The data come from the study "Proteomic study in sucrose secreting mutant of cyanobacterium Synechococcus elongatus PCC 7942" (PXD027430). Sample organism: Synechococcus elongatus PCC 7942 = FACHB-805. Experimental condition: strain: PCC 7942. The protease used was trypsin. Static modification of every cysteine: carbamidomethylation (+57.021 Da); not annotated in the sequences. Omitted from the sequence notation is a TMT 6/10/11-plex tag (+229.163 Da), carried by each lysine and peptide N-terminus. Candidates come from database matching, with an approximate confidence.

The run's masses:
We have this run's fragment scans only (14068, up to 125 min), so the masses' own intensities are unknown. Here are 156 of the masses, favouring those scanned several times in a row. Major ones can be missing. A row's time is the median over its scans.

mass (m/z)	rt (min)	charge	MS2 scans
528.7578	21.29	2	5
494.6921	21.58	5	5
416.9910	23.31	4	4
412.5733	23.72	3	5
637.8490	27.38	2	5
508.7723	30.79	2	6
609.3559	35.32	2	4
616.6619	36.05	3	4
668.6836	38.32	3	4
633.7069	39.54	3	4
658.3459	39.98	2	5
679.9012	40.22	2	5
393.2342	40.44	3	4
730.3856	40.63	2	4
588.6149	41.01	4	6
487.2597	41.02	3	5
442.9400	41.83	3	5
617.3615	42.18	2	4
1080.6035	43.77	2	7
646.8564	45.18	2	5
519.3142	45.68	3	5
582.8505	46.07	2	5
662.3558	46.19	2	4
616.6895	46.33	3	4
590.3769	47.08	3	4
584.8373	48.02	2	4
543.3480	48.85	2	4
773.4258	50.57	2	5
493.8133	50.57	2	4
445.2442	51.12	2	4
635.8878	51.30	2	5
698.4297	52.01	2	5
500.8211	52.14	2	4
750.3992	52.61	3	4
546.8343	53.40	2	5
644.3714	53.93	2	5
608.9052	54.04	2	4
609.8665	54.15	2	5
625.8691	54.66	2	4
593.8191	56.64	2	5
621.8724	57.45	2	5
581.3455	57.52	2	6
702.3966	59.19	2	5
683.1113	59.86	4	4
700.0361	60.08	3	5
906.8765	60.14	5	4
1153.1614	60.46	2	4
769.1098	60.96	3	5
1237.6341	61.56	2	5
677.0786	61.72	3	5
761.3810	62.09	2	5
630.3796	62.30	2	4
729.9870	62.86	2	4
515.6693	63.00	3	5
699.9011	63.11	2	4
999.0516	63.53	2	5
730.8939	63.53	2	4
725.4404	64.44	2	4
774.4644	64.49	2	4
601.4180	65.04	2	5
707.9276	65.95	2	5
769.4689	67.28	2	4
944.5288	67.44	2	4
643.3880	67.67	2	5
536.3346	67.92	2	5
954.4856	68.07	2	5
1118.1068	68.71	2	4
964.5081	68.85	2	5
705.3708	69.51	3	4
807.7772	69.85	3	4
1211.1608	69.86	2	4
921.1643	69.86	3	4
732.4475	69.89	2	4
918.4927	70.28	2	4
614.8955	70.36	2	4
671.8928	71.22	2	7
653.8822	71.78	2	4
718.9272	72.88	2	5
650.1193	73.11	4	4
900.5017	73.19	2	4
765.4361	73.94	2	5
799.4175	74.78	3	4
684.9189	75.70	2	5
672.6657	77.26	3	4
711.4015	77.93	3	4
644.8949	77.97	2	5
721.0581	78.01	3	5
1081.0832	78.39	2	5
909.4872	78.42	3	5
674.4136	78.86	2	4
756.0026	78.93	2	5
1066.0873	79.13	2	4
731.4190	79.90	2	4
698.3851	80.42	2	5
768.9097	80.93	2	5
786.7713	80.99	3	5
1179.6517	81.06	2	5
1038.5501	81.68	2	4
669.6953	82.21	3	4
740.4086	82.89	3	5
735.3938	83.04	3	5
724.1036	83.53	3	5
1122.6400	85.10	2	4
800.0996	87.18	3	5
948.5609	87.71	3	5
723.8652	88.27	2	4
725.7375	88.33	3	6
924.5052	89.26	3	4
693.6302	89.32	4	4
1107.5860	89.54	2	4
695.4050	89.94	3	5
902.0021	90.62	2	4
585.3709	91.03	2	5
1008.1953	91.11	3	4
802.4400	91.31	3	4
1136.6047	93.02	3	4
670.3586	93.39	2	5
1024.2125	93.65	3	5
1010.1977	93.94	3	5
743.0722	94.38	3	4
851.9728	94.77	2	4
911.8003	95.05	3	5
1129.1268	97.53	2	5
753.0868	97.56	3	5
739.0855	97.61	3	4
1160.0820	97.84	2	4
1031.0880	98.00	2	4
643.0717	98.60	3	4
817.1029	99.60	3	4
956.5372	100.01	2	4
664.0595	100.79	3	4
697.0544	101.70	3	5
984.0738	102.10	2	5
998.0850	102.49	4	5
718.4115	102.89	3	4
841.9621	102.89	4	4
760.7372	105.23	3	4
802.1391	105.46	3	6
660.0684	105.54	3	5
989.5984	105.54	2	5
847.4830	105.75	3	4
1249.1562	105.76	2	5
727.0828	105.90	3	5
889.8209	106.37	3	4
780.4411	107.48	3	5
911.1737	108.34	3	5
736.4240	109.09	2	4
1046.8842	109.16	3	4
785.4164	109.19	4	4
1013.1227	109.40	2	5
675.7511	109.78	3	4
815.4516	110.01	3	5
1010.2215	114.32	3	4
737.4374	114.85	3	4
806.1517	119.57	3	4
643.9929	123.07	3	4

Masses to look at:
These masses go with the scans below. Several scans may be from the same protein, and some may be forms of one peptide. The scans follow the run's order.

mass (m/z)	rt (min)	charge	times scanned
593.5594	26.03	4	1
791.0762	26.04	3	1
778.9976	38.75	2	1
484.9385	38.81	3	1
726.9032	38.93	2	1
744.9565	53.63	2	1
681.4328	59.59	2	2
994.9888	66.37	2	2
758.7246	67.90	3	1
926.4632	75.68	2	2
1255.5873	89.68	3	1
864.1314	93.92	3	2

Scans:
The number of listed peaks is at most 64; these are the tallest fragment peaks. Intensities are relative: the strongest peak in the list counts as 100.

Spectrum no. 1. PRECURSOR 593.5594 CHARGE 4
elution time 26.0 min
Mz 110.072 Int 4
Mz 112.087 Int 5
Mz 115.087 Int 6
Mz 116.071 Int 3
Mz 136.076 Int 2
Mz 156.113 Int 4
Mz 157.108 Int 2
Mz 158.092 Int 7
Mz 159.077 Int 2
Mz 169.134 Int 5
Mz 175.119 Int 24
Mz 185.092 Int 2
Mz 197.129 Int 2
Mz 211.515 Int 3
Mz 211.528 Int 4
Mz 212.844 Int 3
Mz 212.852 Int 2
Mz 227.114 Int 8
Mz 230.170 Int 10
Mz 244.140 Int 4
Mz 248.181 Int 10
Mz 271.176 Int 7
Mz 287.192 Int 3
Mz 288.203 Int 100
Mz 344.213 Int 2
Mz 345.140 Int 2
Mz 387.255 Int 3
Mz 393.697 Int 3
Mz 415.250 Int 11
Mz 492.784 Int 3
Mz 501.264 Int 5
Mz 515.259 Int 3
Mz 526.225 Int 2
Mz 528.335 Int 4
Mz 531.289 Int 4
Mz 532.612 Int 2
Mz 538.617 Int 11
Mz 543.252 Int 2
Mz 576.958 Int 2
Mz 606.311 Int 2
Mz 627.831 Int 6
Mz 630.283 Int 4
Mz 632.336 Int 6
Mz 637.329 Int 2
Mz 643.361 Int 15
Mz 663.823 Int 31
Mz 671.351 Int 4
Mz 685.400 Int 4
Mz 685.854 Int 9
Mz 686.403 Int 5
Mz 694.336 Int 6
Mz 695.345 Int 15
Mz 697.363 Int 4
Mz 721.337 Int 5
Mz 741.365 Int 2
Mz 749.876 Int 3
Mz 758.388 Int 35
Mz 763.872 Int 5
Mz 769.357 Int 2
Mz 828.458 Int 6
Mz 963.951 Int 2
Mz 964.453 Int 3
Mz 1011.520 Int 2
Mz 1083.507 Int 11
Ions assigned:
imm(R-NH3)	112.087
y1-H2O	157.108
y1-NH3	158.092
int. TG	159.077
int. PV-CO	169.134
y1	175.119
int. PS	185.092
int. PV	197.129
whole tag	230.170
int. SR	244.140
y2-NH3	271.176
b1	287.192
y2	288.203
int. TGAD	345.140
a2	387.255
b2	415.250
y9++	492.784
b7++	501.264
b12+++	515.259
b3	528.335
y5	531.289
y15+++	538.617
int. PSSDR	543.252
y16+++	576.958
y6	632.336
y12++	637.329
b4	643.361
y13++	685.854
b11++	694.336
b18+++	695.345
b5-NH3	741.365
b5	758.388
b12-NH3++	763.872
y8	828.458
Proposed peptide: GQLDDSRPSSDRPVTGADLR
Chance of being right: 99%
Source protein: Thioredoxin domain-containing protein (Synpcc7942_1730, Q31MF9)

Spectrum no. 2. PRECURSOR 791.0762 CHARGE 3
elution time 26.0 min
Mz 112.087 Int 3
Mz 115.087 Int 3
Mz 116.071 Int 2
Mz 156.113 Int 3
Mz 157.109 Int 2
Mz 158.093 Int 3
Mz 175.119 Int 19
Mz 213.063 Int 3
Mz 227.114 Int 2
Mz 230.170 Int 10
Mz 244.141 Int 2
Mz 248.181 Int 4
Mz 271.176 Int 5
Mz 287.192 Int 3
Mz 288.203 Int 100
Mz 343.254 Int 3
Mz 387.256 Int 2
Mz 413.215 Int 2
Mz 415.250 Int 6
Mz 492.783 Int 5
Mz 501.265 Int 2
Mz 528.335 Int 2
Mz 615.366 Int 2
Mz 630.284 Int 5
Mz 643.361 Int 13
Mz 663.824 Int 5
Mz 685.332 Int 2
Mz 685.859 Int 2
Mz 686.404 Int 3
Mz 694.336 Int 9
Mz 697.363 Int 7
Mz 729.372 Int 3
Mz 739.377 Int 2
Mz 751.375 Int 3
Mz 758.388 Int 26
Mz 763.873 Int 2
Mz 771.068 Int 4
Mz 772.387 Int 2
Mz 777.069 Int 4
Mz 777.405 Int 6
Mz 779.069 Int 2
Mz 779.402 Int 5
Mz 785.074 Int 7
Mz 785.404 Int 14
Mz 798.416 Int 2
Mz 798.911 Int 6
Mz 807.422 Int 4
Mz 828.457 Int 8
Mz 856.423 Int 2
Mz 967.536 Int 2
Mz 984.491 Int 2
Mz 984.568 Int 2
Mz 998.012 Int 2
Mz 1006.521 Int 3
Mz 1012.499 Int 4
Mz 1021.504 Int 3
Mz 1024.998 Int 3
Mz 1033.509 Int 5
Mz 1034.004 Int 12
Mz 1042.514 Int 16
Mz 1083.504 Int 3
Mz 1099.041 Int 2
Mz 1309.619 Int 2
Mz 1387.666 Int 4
Same neutral mass as scan 1, at another charge and at about the same time. Shared peaks include that scan's b5, b7++, b11++, y1, y2, y8, y9++ and y13++.
Ions assigned:
imm(R-NH3)	112.087
y1-H2O	157.109
y1-NH3	158.093
y1	175.119
whole tag	230.170
int. SR	244.141
y2-NH3	271.176
b1	287.192
y2	288.203
a2	387.256
b2	415.250
y9++	492.783
b7++	501.265
b3	528.335
a4	615.366
b4	643.361
b11-H2O++	685.332
y13++	685.859
b11++	694.336
b5	758.388
b12-NH3++	763.873
b12++	772.387
p-H2O+++	785.074
p-NH3+++	785.404
y15-H2O++	798.416
y15-NH3++	798.911
y15++	807.422
y8	828.457
y16-NH3++	856.423
y9-NH3	967.536
b7-NH3	984.491
b18-H2O++	1033.509
b18-NH3++	1034.004
b18++	1042.514
b11	1387.666
Proposed peptide: GQLDDSRPSSDRPVTGADLR
Chance of being right: 99%
Source protein: Thioredoxin domain-containing protein (Synpcc7942_1730, Q31MF9)

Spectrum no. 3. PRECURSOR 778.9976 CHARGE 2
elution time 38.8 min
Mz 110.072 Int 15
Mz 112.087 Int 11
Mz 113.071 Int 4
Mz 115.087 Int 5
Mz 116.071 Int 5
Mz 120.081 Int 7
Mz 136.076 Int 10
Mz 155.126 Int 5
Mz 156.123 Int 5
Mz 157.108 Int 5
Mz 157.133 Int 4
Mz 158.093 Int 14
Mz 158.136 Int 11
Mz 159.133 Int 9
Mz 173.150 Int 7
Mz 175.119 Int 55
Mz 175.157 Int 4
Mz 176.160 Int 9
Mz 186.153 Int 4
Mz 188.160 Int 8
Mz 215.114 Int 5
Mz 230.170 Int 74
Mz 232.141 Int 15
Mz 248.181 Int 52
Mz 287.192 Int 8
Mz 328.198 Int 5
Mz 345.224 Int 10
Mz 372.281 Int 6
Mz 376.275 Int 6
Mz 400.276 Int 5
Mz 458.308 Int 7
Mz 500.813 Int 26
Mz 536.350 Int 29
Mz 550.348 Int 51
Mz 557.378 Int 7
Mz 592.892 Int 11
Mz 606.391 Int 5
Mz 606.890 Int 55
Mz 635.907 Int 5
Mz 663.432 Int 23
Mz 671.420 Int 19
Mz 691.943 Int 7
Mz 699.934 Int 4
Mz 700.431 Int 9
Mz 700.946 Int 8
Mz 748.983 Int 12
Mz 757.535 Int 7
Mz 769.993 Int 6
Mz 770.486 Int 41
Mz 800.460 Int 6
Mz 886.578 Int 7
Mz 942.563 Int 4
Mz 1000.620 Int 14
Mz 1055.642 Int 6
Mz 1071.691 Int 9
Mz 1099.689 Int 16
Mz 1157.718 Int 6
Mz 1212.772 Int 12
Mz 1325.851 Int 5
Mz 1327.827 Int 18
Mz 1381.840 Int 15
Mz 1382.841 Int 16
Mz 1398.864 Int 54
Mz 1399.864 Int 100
Ions assigned:
imm(R-NH3)	112.087
y1-H2O	157.108
y1-NH3	158.093
y1	175.119
y2-NH3	215.114
whole tag	230.170
y2	232.141
b1	287.192
y3-NH3	328.198
y3	345.224
a2	372.281
b2	400.276
y4	458.308
b5++	500.813
b6++	550.348
y5	557.378
b7++	606.890
y9++	635.907
b8++	663.432
y6	671.420
b9++	691.943
b3	757.535
p-H2O++	769.993
p-NH3++	770.486
y7	800.460
b4	886.578
b5	1000.620
a6	1071.691
b6	1099.689
y8	1157.718
b7	1212.772
b8	1325.851
Proposed peptide: GLKENVIIGR
Chance of being right: 99%
Source protein: DNA-directed RNA polymerase subunit beta' (rpoC2, Q31N15)

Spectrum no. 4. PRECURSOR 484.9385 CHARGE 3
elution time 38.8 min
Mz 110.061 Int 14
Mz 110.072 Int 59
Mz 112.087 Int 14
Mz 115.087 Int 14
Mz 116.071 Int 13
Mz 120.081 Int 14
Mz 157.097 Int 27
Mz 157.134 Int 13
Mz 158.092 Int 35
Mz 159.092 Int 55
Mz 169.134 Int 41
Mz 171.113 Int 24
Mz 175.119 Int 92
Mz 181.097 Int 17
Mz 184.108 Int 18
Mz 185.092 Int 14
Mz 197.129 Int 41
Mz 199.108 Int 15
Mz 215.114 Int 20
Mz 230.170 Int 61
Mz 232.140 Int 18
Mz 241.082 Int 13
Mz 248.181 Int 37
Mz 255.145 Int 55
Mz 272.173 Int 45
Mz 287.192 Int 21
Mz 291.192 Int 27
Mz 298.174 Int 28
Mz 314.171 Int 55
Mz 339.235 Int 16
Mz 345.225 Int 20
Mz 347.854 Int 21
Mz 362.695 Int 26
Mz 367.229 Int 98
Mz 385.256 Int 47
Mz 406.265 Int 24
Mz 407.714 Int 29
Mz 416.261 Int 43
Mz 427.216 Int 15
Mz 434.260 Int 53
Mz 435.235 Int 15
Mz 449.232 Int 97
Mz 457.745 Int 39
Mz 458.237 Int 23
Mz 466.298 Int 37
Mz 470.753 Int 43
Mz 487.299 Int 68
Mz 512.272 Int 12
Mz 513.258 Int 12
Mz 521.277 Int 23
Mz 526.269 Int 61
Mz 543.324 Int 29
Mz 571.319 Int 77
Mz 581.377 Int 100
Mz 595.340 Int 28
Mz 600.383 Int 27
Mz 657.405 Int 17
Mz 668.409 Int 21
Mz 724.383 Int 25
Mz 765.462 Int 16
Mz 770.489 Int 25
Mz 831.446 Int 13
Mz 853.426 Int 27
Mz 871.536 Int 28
Ions assigned:
imm(H)	110.072
imm(R-NH3)	112.087
y1-NH3	158.092
y1	175.119
y2-NH3	215.114
whole tag	230.170
y2	232.140
b3++	298.174
int. ELA	314.171
a1	339.235
y3	345.225
b4++	362.695
b1	367.229
y4	416.261
b5++	427.216
b2	466.298
y5	487.299
b3	595.340
y6	600.383
b4	724.383
b5	853.426
Proposed peptide: HVEEELAAIGR
Chance of being right: 99%
Source protein: Thioredoxin domain-containing protein (Synpcc7942_1730, Q31MF9)

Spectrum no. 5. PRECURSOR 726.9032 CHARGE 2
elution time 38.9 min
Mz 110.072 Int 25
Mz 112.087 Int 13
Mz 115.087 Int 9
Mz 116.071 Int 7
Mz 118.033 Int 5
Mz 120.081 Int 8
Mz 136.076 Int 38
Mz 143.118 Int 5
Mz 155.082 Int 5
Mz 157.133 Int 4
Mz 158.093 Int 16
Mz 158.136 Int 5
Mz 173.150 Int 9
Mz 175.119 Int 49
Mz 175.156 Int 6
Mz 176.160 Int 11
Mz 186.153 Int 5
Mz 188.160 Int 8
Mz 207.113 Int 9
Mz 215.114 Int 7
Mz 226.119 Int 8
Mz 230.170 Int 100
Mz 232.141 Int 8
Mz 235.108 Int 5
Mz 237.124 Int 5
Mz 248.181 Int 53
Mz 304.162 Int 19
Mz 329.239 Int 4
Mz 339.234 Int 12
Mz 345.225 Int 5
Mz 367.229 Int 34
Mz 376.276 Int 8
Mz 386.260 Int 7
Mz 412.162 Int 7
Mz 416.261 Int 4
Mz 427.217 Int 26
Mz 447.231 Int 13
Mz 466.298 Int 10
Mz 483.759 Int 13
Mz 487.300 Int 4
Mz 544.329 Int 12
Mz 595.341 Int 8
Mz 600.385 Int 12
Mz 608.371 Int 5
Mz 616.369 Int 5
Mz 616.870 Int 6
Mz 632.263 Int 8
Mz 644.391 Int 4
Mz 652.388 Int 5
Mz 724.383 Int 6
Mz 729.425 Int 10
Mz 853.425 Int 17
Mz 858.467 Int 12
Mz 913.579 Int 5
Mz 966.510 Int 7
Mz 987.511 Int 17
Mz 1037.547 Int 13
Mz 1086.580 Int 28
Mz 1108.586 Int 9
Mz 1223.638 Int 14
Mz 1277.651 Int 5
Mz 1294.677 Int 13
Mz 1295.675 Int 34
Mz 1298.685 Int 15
Same neutral mass as scan 4, at another charge and at about the same time. Recurring here: scan 4's b5, b5++, y1, y2, y3, y4, y5 and y6.
Ions assigned:
imm(H)	110.072
imm(R-NH3)	112.087
y1-NH3	158.093
y1	175.119
y2-NH3	215.114
whole tag	230.170
y2	232.141
a1	339.234
y3	345.225
b1	367.229
y4	416.261
b5++	427.217
b2	466.298
b6++	483.759
y5	487.300
b3	595.341
y6	600.385
b4	724.383
y7	729.425
b5	853.425
y8	858.467
b6	966.510
y9	987.511
b7	1037.547
y10	1086.580
b8	1108.586
Proposed peptide: HVEEELAAIGR
Chance of being right: 99%
Source protein: Thioredoxin domain-containing protein (Synpcc7942_1730, Q31MF9)

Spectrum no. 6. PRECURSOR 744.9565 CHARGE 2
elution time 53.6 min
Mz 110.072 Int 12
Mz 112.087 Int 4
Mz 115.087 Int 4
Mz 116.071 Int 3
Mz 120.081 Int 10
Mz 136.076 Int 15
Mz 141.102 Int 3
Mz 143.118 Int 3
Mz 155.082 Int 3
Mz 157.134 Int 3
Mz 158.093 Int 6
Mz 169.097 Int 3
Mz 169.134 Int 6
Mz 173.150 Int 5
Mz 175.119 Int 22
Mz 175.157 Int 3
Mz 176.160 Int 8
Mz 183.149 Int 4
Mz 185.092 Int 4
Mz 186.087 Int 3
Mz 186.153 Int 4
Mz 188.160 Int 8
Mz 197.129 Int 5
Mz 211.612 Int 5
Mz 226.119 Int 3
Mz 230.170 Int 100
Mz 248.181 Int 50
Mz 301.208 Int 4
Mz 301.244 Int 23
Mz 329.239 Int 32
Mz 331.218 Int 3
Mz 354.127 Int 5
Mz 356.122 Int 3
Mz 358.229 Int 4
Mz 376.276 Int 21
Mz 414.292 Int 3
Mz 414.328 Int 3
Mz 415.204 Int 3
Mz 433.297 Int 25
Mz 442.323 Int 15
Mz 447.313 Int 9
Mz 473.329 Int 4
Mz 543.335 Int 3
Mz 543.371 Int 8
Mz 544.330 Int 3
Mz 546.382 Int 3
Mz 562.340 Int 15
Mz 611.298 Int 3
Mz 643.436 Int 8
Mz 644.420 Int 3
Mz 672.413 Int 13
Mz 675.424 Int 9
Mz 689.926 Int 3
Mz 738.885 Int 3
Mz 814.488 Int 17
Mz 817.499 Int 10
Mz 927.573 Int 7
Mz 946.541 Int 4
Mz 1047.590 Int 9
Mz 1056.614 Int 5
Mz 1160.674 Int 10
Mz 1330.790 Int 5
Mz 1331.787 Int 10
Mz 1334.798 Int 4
Ions assigned:
whole tag	230.170
a1	301.244
b1	329.239
y1	376.276
a2	414.328
y2	433.297
b2	442.323
b3	543.371
y3-H2O	544.330
y3	562.340
a4	644.420
b4	672.413
y4	675.424
b6	814.488
y6	817.499
b7	927.573
y7	946.541
y8	1047.590
b8	1056.614
y9	1160.674
Proposed peptide: VLTEAAIEGK
Chance of being right: 99%
Source protein: DNA-directed RNA polymerase subunit beta' (rpoC2, Q31N15)

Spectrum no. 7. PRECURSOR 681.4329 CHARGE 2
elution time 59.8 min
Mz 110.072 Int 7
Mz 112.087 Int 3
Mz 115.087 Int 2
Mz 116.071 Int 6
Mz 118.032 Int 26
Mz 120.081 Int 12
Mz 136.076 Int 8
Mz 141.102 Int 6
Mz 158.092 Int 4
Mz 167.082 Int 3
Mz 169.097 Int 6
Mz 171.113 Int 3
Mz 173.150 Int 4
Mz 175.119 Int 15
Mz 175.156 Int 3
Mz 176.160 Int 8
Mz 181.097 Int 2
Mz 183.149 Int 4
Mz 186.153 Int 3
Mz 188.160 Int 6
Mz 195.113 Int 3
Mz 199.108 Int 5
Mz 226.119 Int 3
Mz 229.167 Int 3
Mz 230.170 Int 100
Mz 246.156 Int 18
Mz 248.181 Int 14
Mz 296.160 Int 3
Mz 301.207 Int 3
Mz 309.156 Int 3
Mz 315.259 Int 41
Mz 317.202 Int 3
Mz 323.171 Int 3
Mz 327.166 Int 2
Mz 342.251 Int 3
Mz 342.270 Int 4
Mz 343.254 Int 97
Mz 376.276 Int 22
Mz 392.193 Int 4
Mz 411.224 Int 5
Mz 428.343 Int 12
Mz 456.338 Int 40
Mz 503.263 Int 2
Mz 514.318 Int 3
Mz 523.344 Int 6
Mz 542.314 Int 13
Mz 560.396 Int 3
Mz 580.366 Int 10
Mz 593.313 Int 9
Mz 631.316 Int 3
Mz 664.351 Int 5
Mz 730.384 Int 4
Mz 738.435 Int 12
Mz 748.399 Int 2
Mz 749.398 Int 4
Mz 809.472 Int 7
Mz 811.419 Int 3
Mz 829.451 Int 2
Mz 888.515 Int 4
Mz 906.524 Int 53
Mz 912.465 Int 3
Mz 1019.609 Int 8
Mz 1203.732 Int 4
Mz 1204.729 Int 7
Ions assigned:
imm(F)	120.081
int. PA-CO	141.102
int. PA	169.097
int. PAG	226.119
whole tag	230.170
a1	315.259
int. PAGT	327.166
b1	343.254
y1	376.276
a2	428.343
b2	456.338
y2	523.344
y3	580.366
y5	738.435
y6	809.472
y7-H2O	888.515
y7	906.524
y8	1019.609
Proposed peptide: LIPAGTGFK
Chance of being right: 99%
Source protein: DNA-directed RNA polymerase subunit beta' (rpoC2, Q31N15)

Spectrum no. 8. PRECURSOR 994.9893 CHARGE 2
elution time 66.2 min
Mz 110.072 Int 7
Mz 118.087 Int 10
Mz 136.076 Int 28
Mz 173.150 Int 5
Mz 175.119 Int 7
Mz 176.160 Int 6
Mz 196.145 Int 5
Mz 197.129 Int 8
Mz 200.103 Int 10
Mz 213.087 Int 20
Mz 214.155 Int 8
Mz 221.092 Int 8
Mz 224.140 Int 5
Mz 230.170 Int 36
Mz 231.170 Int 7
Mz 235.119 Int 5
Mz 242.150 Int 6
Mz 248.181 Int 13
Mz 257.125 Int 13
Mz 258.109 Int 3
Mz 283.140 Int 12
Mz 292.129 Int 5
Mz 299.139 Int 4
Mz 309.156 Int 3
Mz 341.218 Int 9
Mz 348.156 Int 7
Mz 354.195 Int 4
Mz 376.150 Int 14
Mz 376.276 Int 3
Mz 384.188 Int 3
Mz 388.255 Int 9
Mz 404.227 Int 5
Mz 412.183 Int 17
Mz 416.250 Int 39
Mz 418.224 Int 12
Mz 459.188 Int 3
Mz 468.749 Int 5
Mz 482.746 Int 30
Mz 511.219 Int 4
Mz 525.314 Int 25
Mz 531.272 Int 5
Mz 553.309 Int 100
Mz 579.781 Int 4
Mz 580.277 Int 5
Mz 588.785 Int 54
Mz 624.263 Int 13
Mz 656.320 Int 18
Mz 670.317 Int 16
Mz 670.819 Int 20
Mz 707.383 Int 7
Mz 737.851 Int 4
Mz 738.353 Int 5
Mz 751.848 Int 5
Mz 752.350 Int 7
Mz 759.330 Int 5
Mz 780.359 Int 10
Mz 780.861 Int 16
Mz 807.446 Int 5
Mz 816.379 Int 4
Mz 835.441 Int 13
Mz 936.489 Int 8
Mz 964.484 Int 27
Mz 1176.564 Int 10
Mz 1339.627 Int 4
Ions assigned:
imm(H)	110.072
y1	118.087
imm(Y)	136.076
int. AQ	200.103
int. PD	213.087
int. QL-CO	214.155
int. YG	221.092
whole tag	230.170
y2	231.170
int. HP	235.119
int. QL	242.150
int. GAQ	257.125
int. QE	258.109
int. PGQ	283.140
int. YGA	292.129
y3-H2O	341.218
int. PDY	376.150
a1	388.255
int. PGQE	412.183
b1	416.250
a2	525.314
b7++	531.272
b2	553.309
b8-H2O++	579.781
b8-NH3++	580.277
b8++	588.785
int. PGQEPD	624.263
b9++	670.317
b9++ M+1	670.819
b4	707.383
b10++	751.848
b10++ M+1	752.350
b11++	780.359
b11++ M+1	780.861
a5	807.446
b5	835.441
a6	936.489
b6	964.484
b8	1176.564
b9	1339.627
Proposed peptide: WHPGQEPDYYGAQLV
Chance of being right: 98%
Source protein: Thioredoxin domain-containing protein (Synpcc7942_1730, Q31MF9)

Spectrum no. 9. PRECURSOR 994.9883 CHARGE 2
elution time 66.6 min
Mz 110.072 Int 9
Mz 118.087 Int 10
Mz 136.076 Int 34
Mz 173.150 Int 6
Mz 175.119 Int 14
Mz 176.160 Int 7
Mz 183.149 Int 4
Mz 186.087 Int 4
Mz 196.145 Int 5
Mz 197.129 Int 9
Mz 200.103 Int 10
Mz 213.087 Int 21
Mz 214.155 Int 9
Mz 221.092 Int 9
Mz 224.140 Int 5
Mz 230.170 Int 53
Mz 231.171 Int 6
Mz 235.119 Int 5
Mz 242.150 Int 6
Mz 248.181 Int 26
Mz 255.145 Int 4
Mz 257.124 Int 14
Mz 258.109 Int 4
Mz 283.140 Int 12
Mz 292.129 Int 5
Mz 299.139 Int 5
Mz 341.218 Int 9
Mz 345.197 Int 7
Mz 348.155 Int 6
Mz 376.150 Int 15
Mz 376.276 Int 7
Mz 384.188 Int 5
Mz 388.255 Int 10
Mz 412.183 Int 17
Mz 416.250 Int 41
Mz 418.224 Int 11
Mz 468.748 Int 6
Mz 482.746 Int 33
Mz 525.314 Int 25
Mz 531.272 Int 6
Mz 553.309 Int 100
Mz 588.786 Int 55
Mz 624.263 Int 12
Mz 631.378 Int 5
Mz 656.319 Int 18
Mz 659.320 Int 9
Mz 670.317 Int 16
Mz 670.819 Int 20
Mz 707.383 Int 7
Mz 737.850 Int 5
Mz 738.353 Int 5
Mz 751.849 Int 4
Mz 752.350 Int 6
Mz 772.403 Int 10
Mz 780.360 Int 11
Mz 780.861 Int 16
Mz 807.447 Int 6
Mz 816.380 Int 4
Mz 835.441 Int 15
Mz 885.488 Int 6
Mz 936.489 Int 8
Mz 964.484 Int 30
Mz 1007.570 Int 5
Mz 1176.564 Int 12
Same precursor as scan 8 and at about the same time. Recurring here: that scan's b7++, b8, b8++, b9++, b10++, b11++, y1 and y2.
Ions assigned:
imm(H)	110.072
y1	118.087
imm(Y)	136.076
int. GQ	186.087
int. AQ	200.103
int. PD	213.087
int. QL-CO	214.155
int. YG	221.092
whole tag	230.170
y2	231.171
int. HP	235.119
int. QL	242.150
int. GAQ	257.124
int. QE	258.109
int. PGQ	283.140
int. YGA	292.129
y3-H2O	341.218
int. PDY	376.150
a1	388.255
int. PGQE	412.183
b1	416.250
a2	525.314
b7++	531.272
b2	553.309
b8++	588.786
int. PGQEPD	624.263
b9++	670.317
b9++ M+1	670.819
b4	707.383
b10++	751.849
b10++ M+1	752.350
b11++	780.360
b11++ M+1	780.861
a5	807.447
b5	835.441
a6	936.489
b6	964.484
b8	1176.564
Proposed peptide: WHPGQEPDYYGAQLV
Chance of being right: 99%
Source protein: Thioredoxin domain-containing protein (Synpcc7942_1730, Q31MF9)

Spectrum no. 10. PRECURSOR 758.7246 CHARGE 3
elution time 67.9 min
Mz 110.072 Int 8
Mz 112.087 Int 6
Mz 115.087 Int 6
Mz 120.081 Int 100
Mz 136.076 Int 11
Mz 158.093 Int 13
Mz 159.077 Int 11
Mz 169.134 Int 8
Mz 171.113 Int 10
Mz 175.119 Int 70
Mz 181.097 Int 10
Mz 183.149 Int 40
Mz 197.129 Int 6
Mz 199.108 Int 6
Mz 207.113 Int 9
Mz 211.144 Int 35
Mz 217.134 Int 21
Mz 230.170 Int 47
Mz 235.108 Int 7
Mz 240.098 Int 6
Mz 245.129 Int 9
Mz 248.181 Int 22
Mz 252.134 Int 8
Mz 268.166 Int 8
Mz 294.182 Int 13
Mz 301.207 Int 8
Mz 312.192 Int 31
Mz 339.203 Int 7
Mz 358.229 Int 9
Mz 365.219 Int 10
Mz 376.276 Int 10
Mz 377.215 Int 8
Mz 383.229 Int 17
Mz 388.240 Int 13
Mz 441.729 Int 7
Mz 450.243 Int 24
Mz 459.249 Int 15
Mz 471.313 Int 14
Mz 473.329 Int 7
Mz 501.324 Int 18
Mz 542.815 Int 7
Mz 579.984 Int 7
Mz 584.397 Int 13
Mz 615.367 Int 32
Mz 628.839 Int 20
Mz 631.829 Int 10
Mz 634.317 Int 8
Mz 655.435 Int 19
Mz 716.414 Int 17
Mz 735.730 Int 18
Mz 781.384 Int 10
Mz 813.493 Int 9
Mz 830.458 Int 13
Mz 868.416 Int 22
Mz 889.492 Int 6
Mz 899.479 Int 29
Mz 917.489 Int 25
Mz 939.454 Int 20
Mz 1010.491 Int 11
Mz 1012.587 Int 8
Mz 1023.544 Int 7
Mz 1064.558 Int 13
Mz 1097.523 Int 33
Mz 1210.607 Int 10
Ions assigned:
imm(R-NH3)	112.087
imm(F)	120.081
y1-NH3	158.093
int. SA	159.077
y1	175.119
int. SF-CO	207.113
whole tag	230.170
int. SF	235.108
b1	301.207
y3	377.215
b2	388.240
a3	473.329
b3	501.324
b4	615.367
y5	634.317
b5	716.414
y6	781.384
b6	830.458
y7	868.416
a7	889.492
b7-H2O	899.479
b7	917.489
y8	939.454
y9	1010.491
b8	1064.558
y10	1097.523
y11	1210.607
Proposed peptide: ASLNTNSFISAASFQETTR
Chance of being right: 99%
Source protein: DNA-directed RNA polymerase subunit beta' (rpoC2, Q31N15)

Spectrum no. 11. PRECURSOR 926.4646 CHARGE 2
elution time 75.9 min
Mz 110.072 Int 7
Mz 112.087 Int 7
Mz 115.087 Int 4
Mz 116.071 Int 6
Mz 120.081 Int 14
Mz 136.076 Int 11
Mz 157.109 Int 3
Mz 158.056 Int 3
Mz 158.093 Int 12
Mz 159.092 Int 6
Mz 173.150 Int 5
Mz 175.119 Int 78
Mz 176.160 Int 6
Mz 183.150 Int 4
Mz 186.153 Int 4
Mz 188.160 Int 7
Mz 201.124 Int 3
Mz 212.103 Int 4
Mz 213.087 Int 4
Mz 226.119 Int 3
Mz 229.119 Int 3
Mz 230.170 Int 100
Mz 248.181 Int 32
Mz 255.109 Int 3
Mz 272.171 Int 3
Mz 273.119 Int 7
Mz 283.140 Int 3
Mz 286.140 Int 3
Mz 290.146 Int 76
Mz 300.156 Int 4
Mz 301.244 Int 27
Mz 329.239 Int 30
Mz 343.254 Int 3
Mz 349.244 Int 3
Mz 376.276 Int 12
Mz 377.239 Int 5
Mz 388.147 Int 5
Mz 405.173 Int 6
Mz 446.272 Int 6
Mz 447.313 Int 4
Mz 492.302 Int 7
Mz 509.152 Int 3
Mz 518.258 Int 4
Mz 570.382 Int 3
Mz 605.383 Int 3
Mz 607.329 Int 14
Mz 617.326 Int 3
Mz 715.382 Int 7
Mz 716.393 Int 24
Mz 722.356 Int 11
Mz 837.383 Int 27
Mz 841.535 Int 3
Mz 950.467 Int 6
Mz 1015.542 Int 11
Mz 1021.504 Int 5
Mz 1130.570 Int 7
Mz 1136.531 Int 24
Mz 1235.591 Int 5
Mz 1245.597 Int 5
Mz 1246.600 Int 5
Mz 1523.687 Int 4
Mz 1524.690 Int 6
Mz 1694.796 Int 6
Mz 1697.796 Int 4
Ions assigned:
imm(R-NH3)	112.087
imm(Y)	136.076
y1-H2O	157.109
y1-NH3	158.093
y1	175.119
int. DL-CO	201.124
int. DL	229.119
whole tag	230.170
y2-NH3	273.119
int. ADV	286.140
y2	290.146
int. DLA	300.156
a1	301.244
b1	329.239
y3-NH3	388.147
y3	405.173
b2	492.302
int. YDDD	509.152
y4	518.258
b3	607.329
y5	617.326
y6	716.393
b4	722.356
b5	837.383
b6	950.467
y9	1015.542
b7	1021.504
y10	1130.570
b8	1136.531
b9	1235.591
y11	1245.597
y11 M+1	1246.600
y13	1523.687
y13 M+1	1524.690
Proposed peptide: VYDDDLADVVIDDR
Chance of being right: 99%
Source protein: DNA-directed RNA polymerase subunit beta' (rpoC2, Q31N15)

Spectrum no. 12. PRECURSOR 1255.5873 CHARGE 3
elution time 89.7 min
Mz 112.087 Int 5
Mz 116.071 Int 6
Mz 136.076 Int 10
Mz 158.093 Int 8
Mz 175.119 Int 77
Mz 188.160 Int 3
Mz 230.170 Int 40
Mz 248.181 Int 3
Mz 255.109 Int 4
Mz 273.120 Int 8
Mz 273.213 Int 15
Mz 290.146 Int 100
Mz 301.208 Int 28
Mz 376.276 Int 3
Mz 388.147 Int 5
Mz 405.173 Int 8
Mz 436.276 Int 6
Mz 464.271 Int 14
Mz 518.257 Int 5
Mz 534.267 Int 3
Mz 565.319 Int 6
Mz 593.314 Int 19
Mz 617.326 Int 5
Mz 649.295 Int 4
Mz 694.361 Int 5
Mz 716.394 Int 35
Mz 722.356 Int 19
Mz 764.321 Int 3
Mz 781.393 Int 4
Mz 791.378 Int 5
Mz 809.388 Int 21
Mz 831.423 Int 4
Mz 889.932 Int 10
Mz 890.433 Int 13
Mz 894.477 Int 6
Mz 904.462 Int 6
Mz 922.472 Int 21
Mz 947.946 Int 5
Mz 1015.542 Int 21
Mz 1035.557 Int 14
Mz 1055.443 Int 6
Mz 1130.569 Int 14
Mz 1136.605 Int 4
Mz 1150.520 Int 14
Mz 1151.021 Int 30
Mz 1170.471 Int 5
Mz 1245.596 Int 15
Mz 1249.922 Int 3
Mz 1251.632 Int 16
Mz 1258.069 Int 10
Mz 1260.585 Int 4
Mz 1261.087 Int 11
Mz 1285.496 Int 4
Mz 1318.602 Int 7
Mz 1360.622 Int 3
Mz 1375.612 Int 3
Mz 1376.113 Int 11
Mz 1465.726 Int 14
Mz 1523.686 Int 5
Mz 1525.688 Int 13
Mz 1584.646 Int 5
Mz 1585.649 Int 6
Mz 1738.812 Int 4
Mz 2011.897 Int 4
Relative to scan 11, the neutral mass is about 1912.83 Da heavier. Recurring here: that scan's y3, y4, y5, y6, y9, y10, y11 and y13.
Ions assigned:
imm(R-NH3)	112.087
imm(Y)	136.076
y1-NH3	158.093
y1	175.119
whole tag	230.170
y2-NH3	273.120
a1	273.213
y2	290.146
b1	301.208
y3-NH3	388.147
y3	405.173
a2	436.276
b2	464.271
y4	518.257
int. DRVY	534.267
a3	565.319
b3	593.314
y5	617.326
a4	694.361
y6	716.394
b4	722.356
a5	781.393
b5-H2O	791.378
b5	809.388
y7	831.423
y15++	889.932
y15++ M+1	890.433
a6	894.477
b6-H2O	904.462
b6	922.472
y9	1015.542
b7	1035.557
y10	1130.569
b8	1136.605
y20++	1150.520
y20++ M+1	1151.021
y11	1245.596
p-NH3+++	1249.922
b9	1251.632
b20++	1260.585
b20++ M+1	1261.087
y12	1360.622
b22++	1375.612
b11	1465.726
y13	1523.686
Proposed peptide: AYEESLLTDVDGGYEDRVYDDDLADVVIDDR
Chance of being right: 99%
Source protein: DNA-directed RNA polymerase subunit beta' (rpoC2, Q31N15)

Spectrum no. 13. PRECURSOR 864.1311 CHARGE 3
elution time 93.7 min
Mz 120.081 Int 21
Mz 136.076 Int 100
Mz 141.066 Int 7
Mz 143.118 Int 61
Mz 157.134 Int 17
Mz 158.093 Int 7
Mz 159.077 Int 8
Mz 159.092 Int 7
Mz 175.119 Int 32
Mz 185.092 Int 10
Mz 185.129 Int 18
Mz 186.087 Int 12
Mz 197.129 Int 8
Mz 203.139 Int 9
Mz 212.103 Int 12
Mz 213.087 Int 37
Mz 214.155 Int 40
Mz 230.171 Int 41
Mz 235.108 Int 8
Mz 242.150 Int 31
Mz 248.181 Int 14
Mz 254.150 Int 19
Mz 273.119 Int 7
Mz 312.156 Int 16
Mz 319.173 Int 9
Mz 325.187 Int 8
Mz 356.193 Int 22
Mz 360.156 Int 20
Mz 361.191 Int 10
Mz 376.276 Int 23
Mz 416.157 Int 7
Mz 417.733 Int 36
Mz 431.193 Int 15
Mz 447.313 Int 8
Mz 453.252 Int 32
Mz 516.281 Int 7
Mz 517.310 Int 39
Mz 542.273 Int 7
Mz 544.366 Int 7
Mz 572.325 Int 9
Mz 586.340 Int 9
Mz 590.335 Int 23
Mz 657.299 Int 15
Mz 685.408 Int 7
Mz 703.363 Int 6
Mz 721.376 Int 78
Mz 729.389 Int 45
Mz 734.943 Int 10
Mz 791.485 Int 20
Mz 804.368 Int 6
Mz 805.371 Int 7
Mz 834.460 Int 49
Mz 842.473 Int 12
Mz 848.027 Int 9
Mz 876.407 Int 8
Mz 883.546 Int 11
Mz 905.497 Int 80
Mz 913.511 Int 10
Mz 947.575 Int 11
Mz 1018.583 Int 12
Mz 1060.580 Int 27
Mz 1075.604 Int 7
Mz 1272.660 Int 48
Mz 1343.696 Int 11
Ions assigned:
imm(F)	120.081
int. AS-H2O	141.066
int. LA-CO	157.134
y1-NH3	158.093
int. AS	159.077
y1	175.119
int. PD-CO	185.092
int. LA	185.129
int. PD	213.087
whole tag	230.171
int. ALG	242.150
int. PDV	312.156
y3	319.173
y7-H2O++	356.193
int. PDF	360.156
int. APDF	431.193
y5	517.310
b4-H2O	572.325
b4	590.335
b5-H2O	703.363
b5	721.376
y7	729.389
b6	834.460
y8	842.473
b7	905.497
y9	913.511
b8	1018.583
y10	1060.580
b9	1075.604
y12	1272.660
y13	1343.696
Proposed peptide: TASTMLALGTAAPDFALPDVVSGR
Chance of being right: 99%
Source protein: Thioredoxin domain-containing protein (Synpcc7942_1730, Q31MF9)

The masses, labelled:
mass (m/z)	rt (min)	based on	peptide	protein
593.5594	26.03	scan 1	GQLDDSRPSSDRPVTGADLR	Thioredoxin domain-containing protein (Q31MF9)
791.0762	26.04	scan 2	GQLDDSRPSSDRPVTGADLR	Thioredoxin domain-containing protein (Q31MF9)
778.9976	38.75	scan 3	GLKENVIIGR	rpoC2
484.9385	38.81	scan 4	HVEEELAAIGR	Thioredoxin domain-containing protein (Q31MF9)
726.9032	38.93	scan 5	HVEEELAAIGR	Thioredoxin domain-containing protein (Q31MF9)
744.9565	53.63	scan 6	VLTEAAIEGK	rpoC2
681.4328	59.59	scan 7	LIPAGTGFK	rpoC2
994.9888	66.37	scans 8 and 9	WHPGQEPDYYGAQLV	Thioredoxin domain-containing protein (Q31MF9)
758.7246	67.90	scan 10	ASLNTNSFISAASFQETTR	rpoC2
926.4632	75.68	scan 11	VYDDDLADVVIDDR	rpoC2
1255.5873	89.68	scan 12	AYEESLLTDVDGGYEDRVYDDDLADVVIDDR	rpoC2
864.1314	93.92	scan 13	TASTMLALGTAAPDFALPDVVSGR	Thioredoxin domain-containing protein (Q31MF9)

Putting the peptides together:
- Scans 1, 2, 4, 5, 8, 9 and 13: 4 peptides of Thioredoxin domain-containing protein (Synpcc7942_1730, Q31MF9). These scans cover residues 5-28, 55-65, 137-156 and 182-196 of its 196 residues.
- Scans 3, 6, 7, 10, 11 and 12: 6 peptides of DNA-directed RNA polymerase subunit beta' (rpoC2, Q31N15). These scans cover residues 1185-1213 and 1219-1268 of its 1318 residues.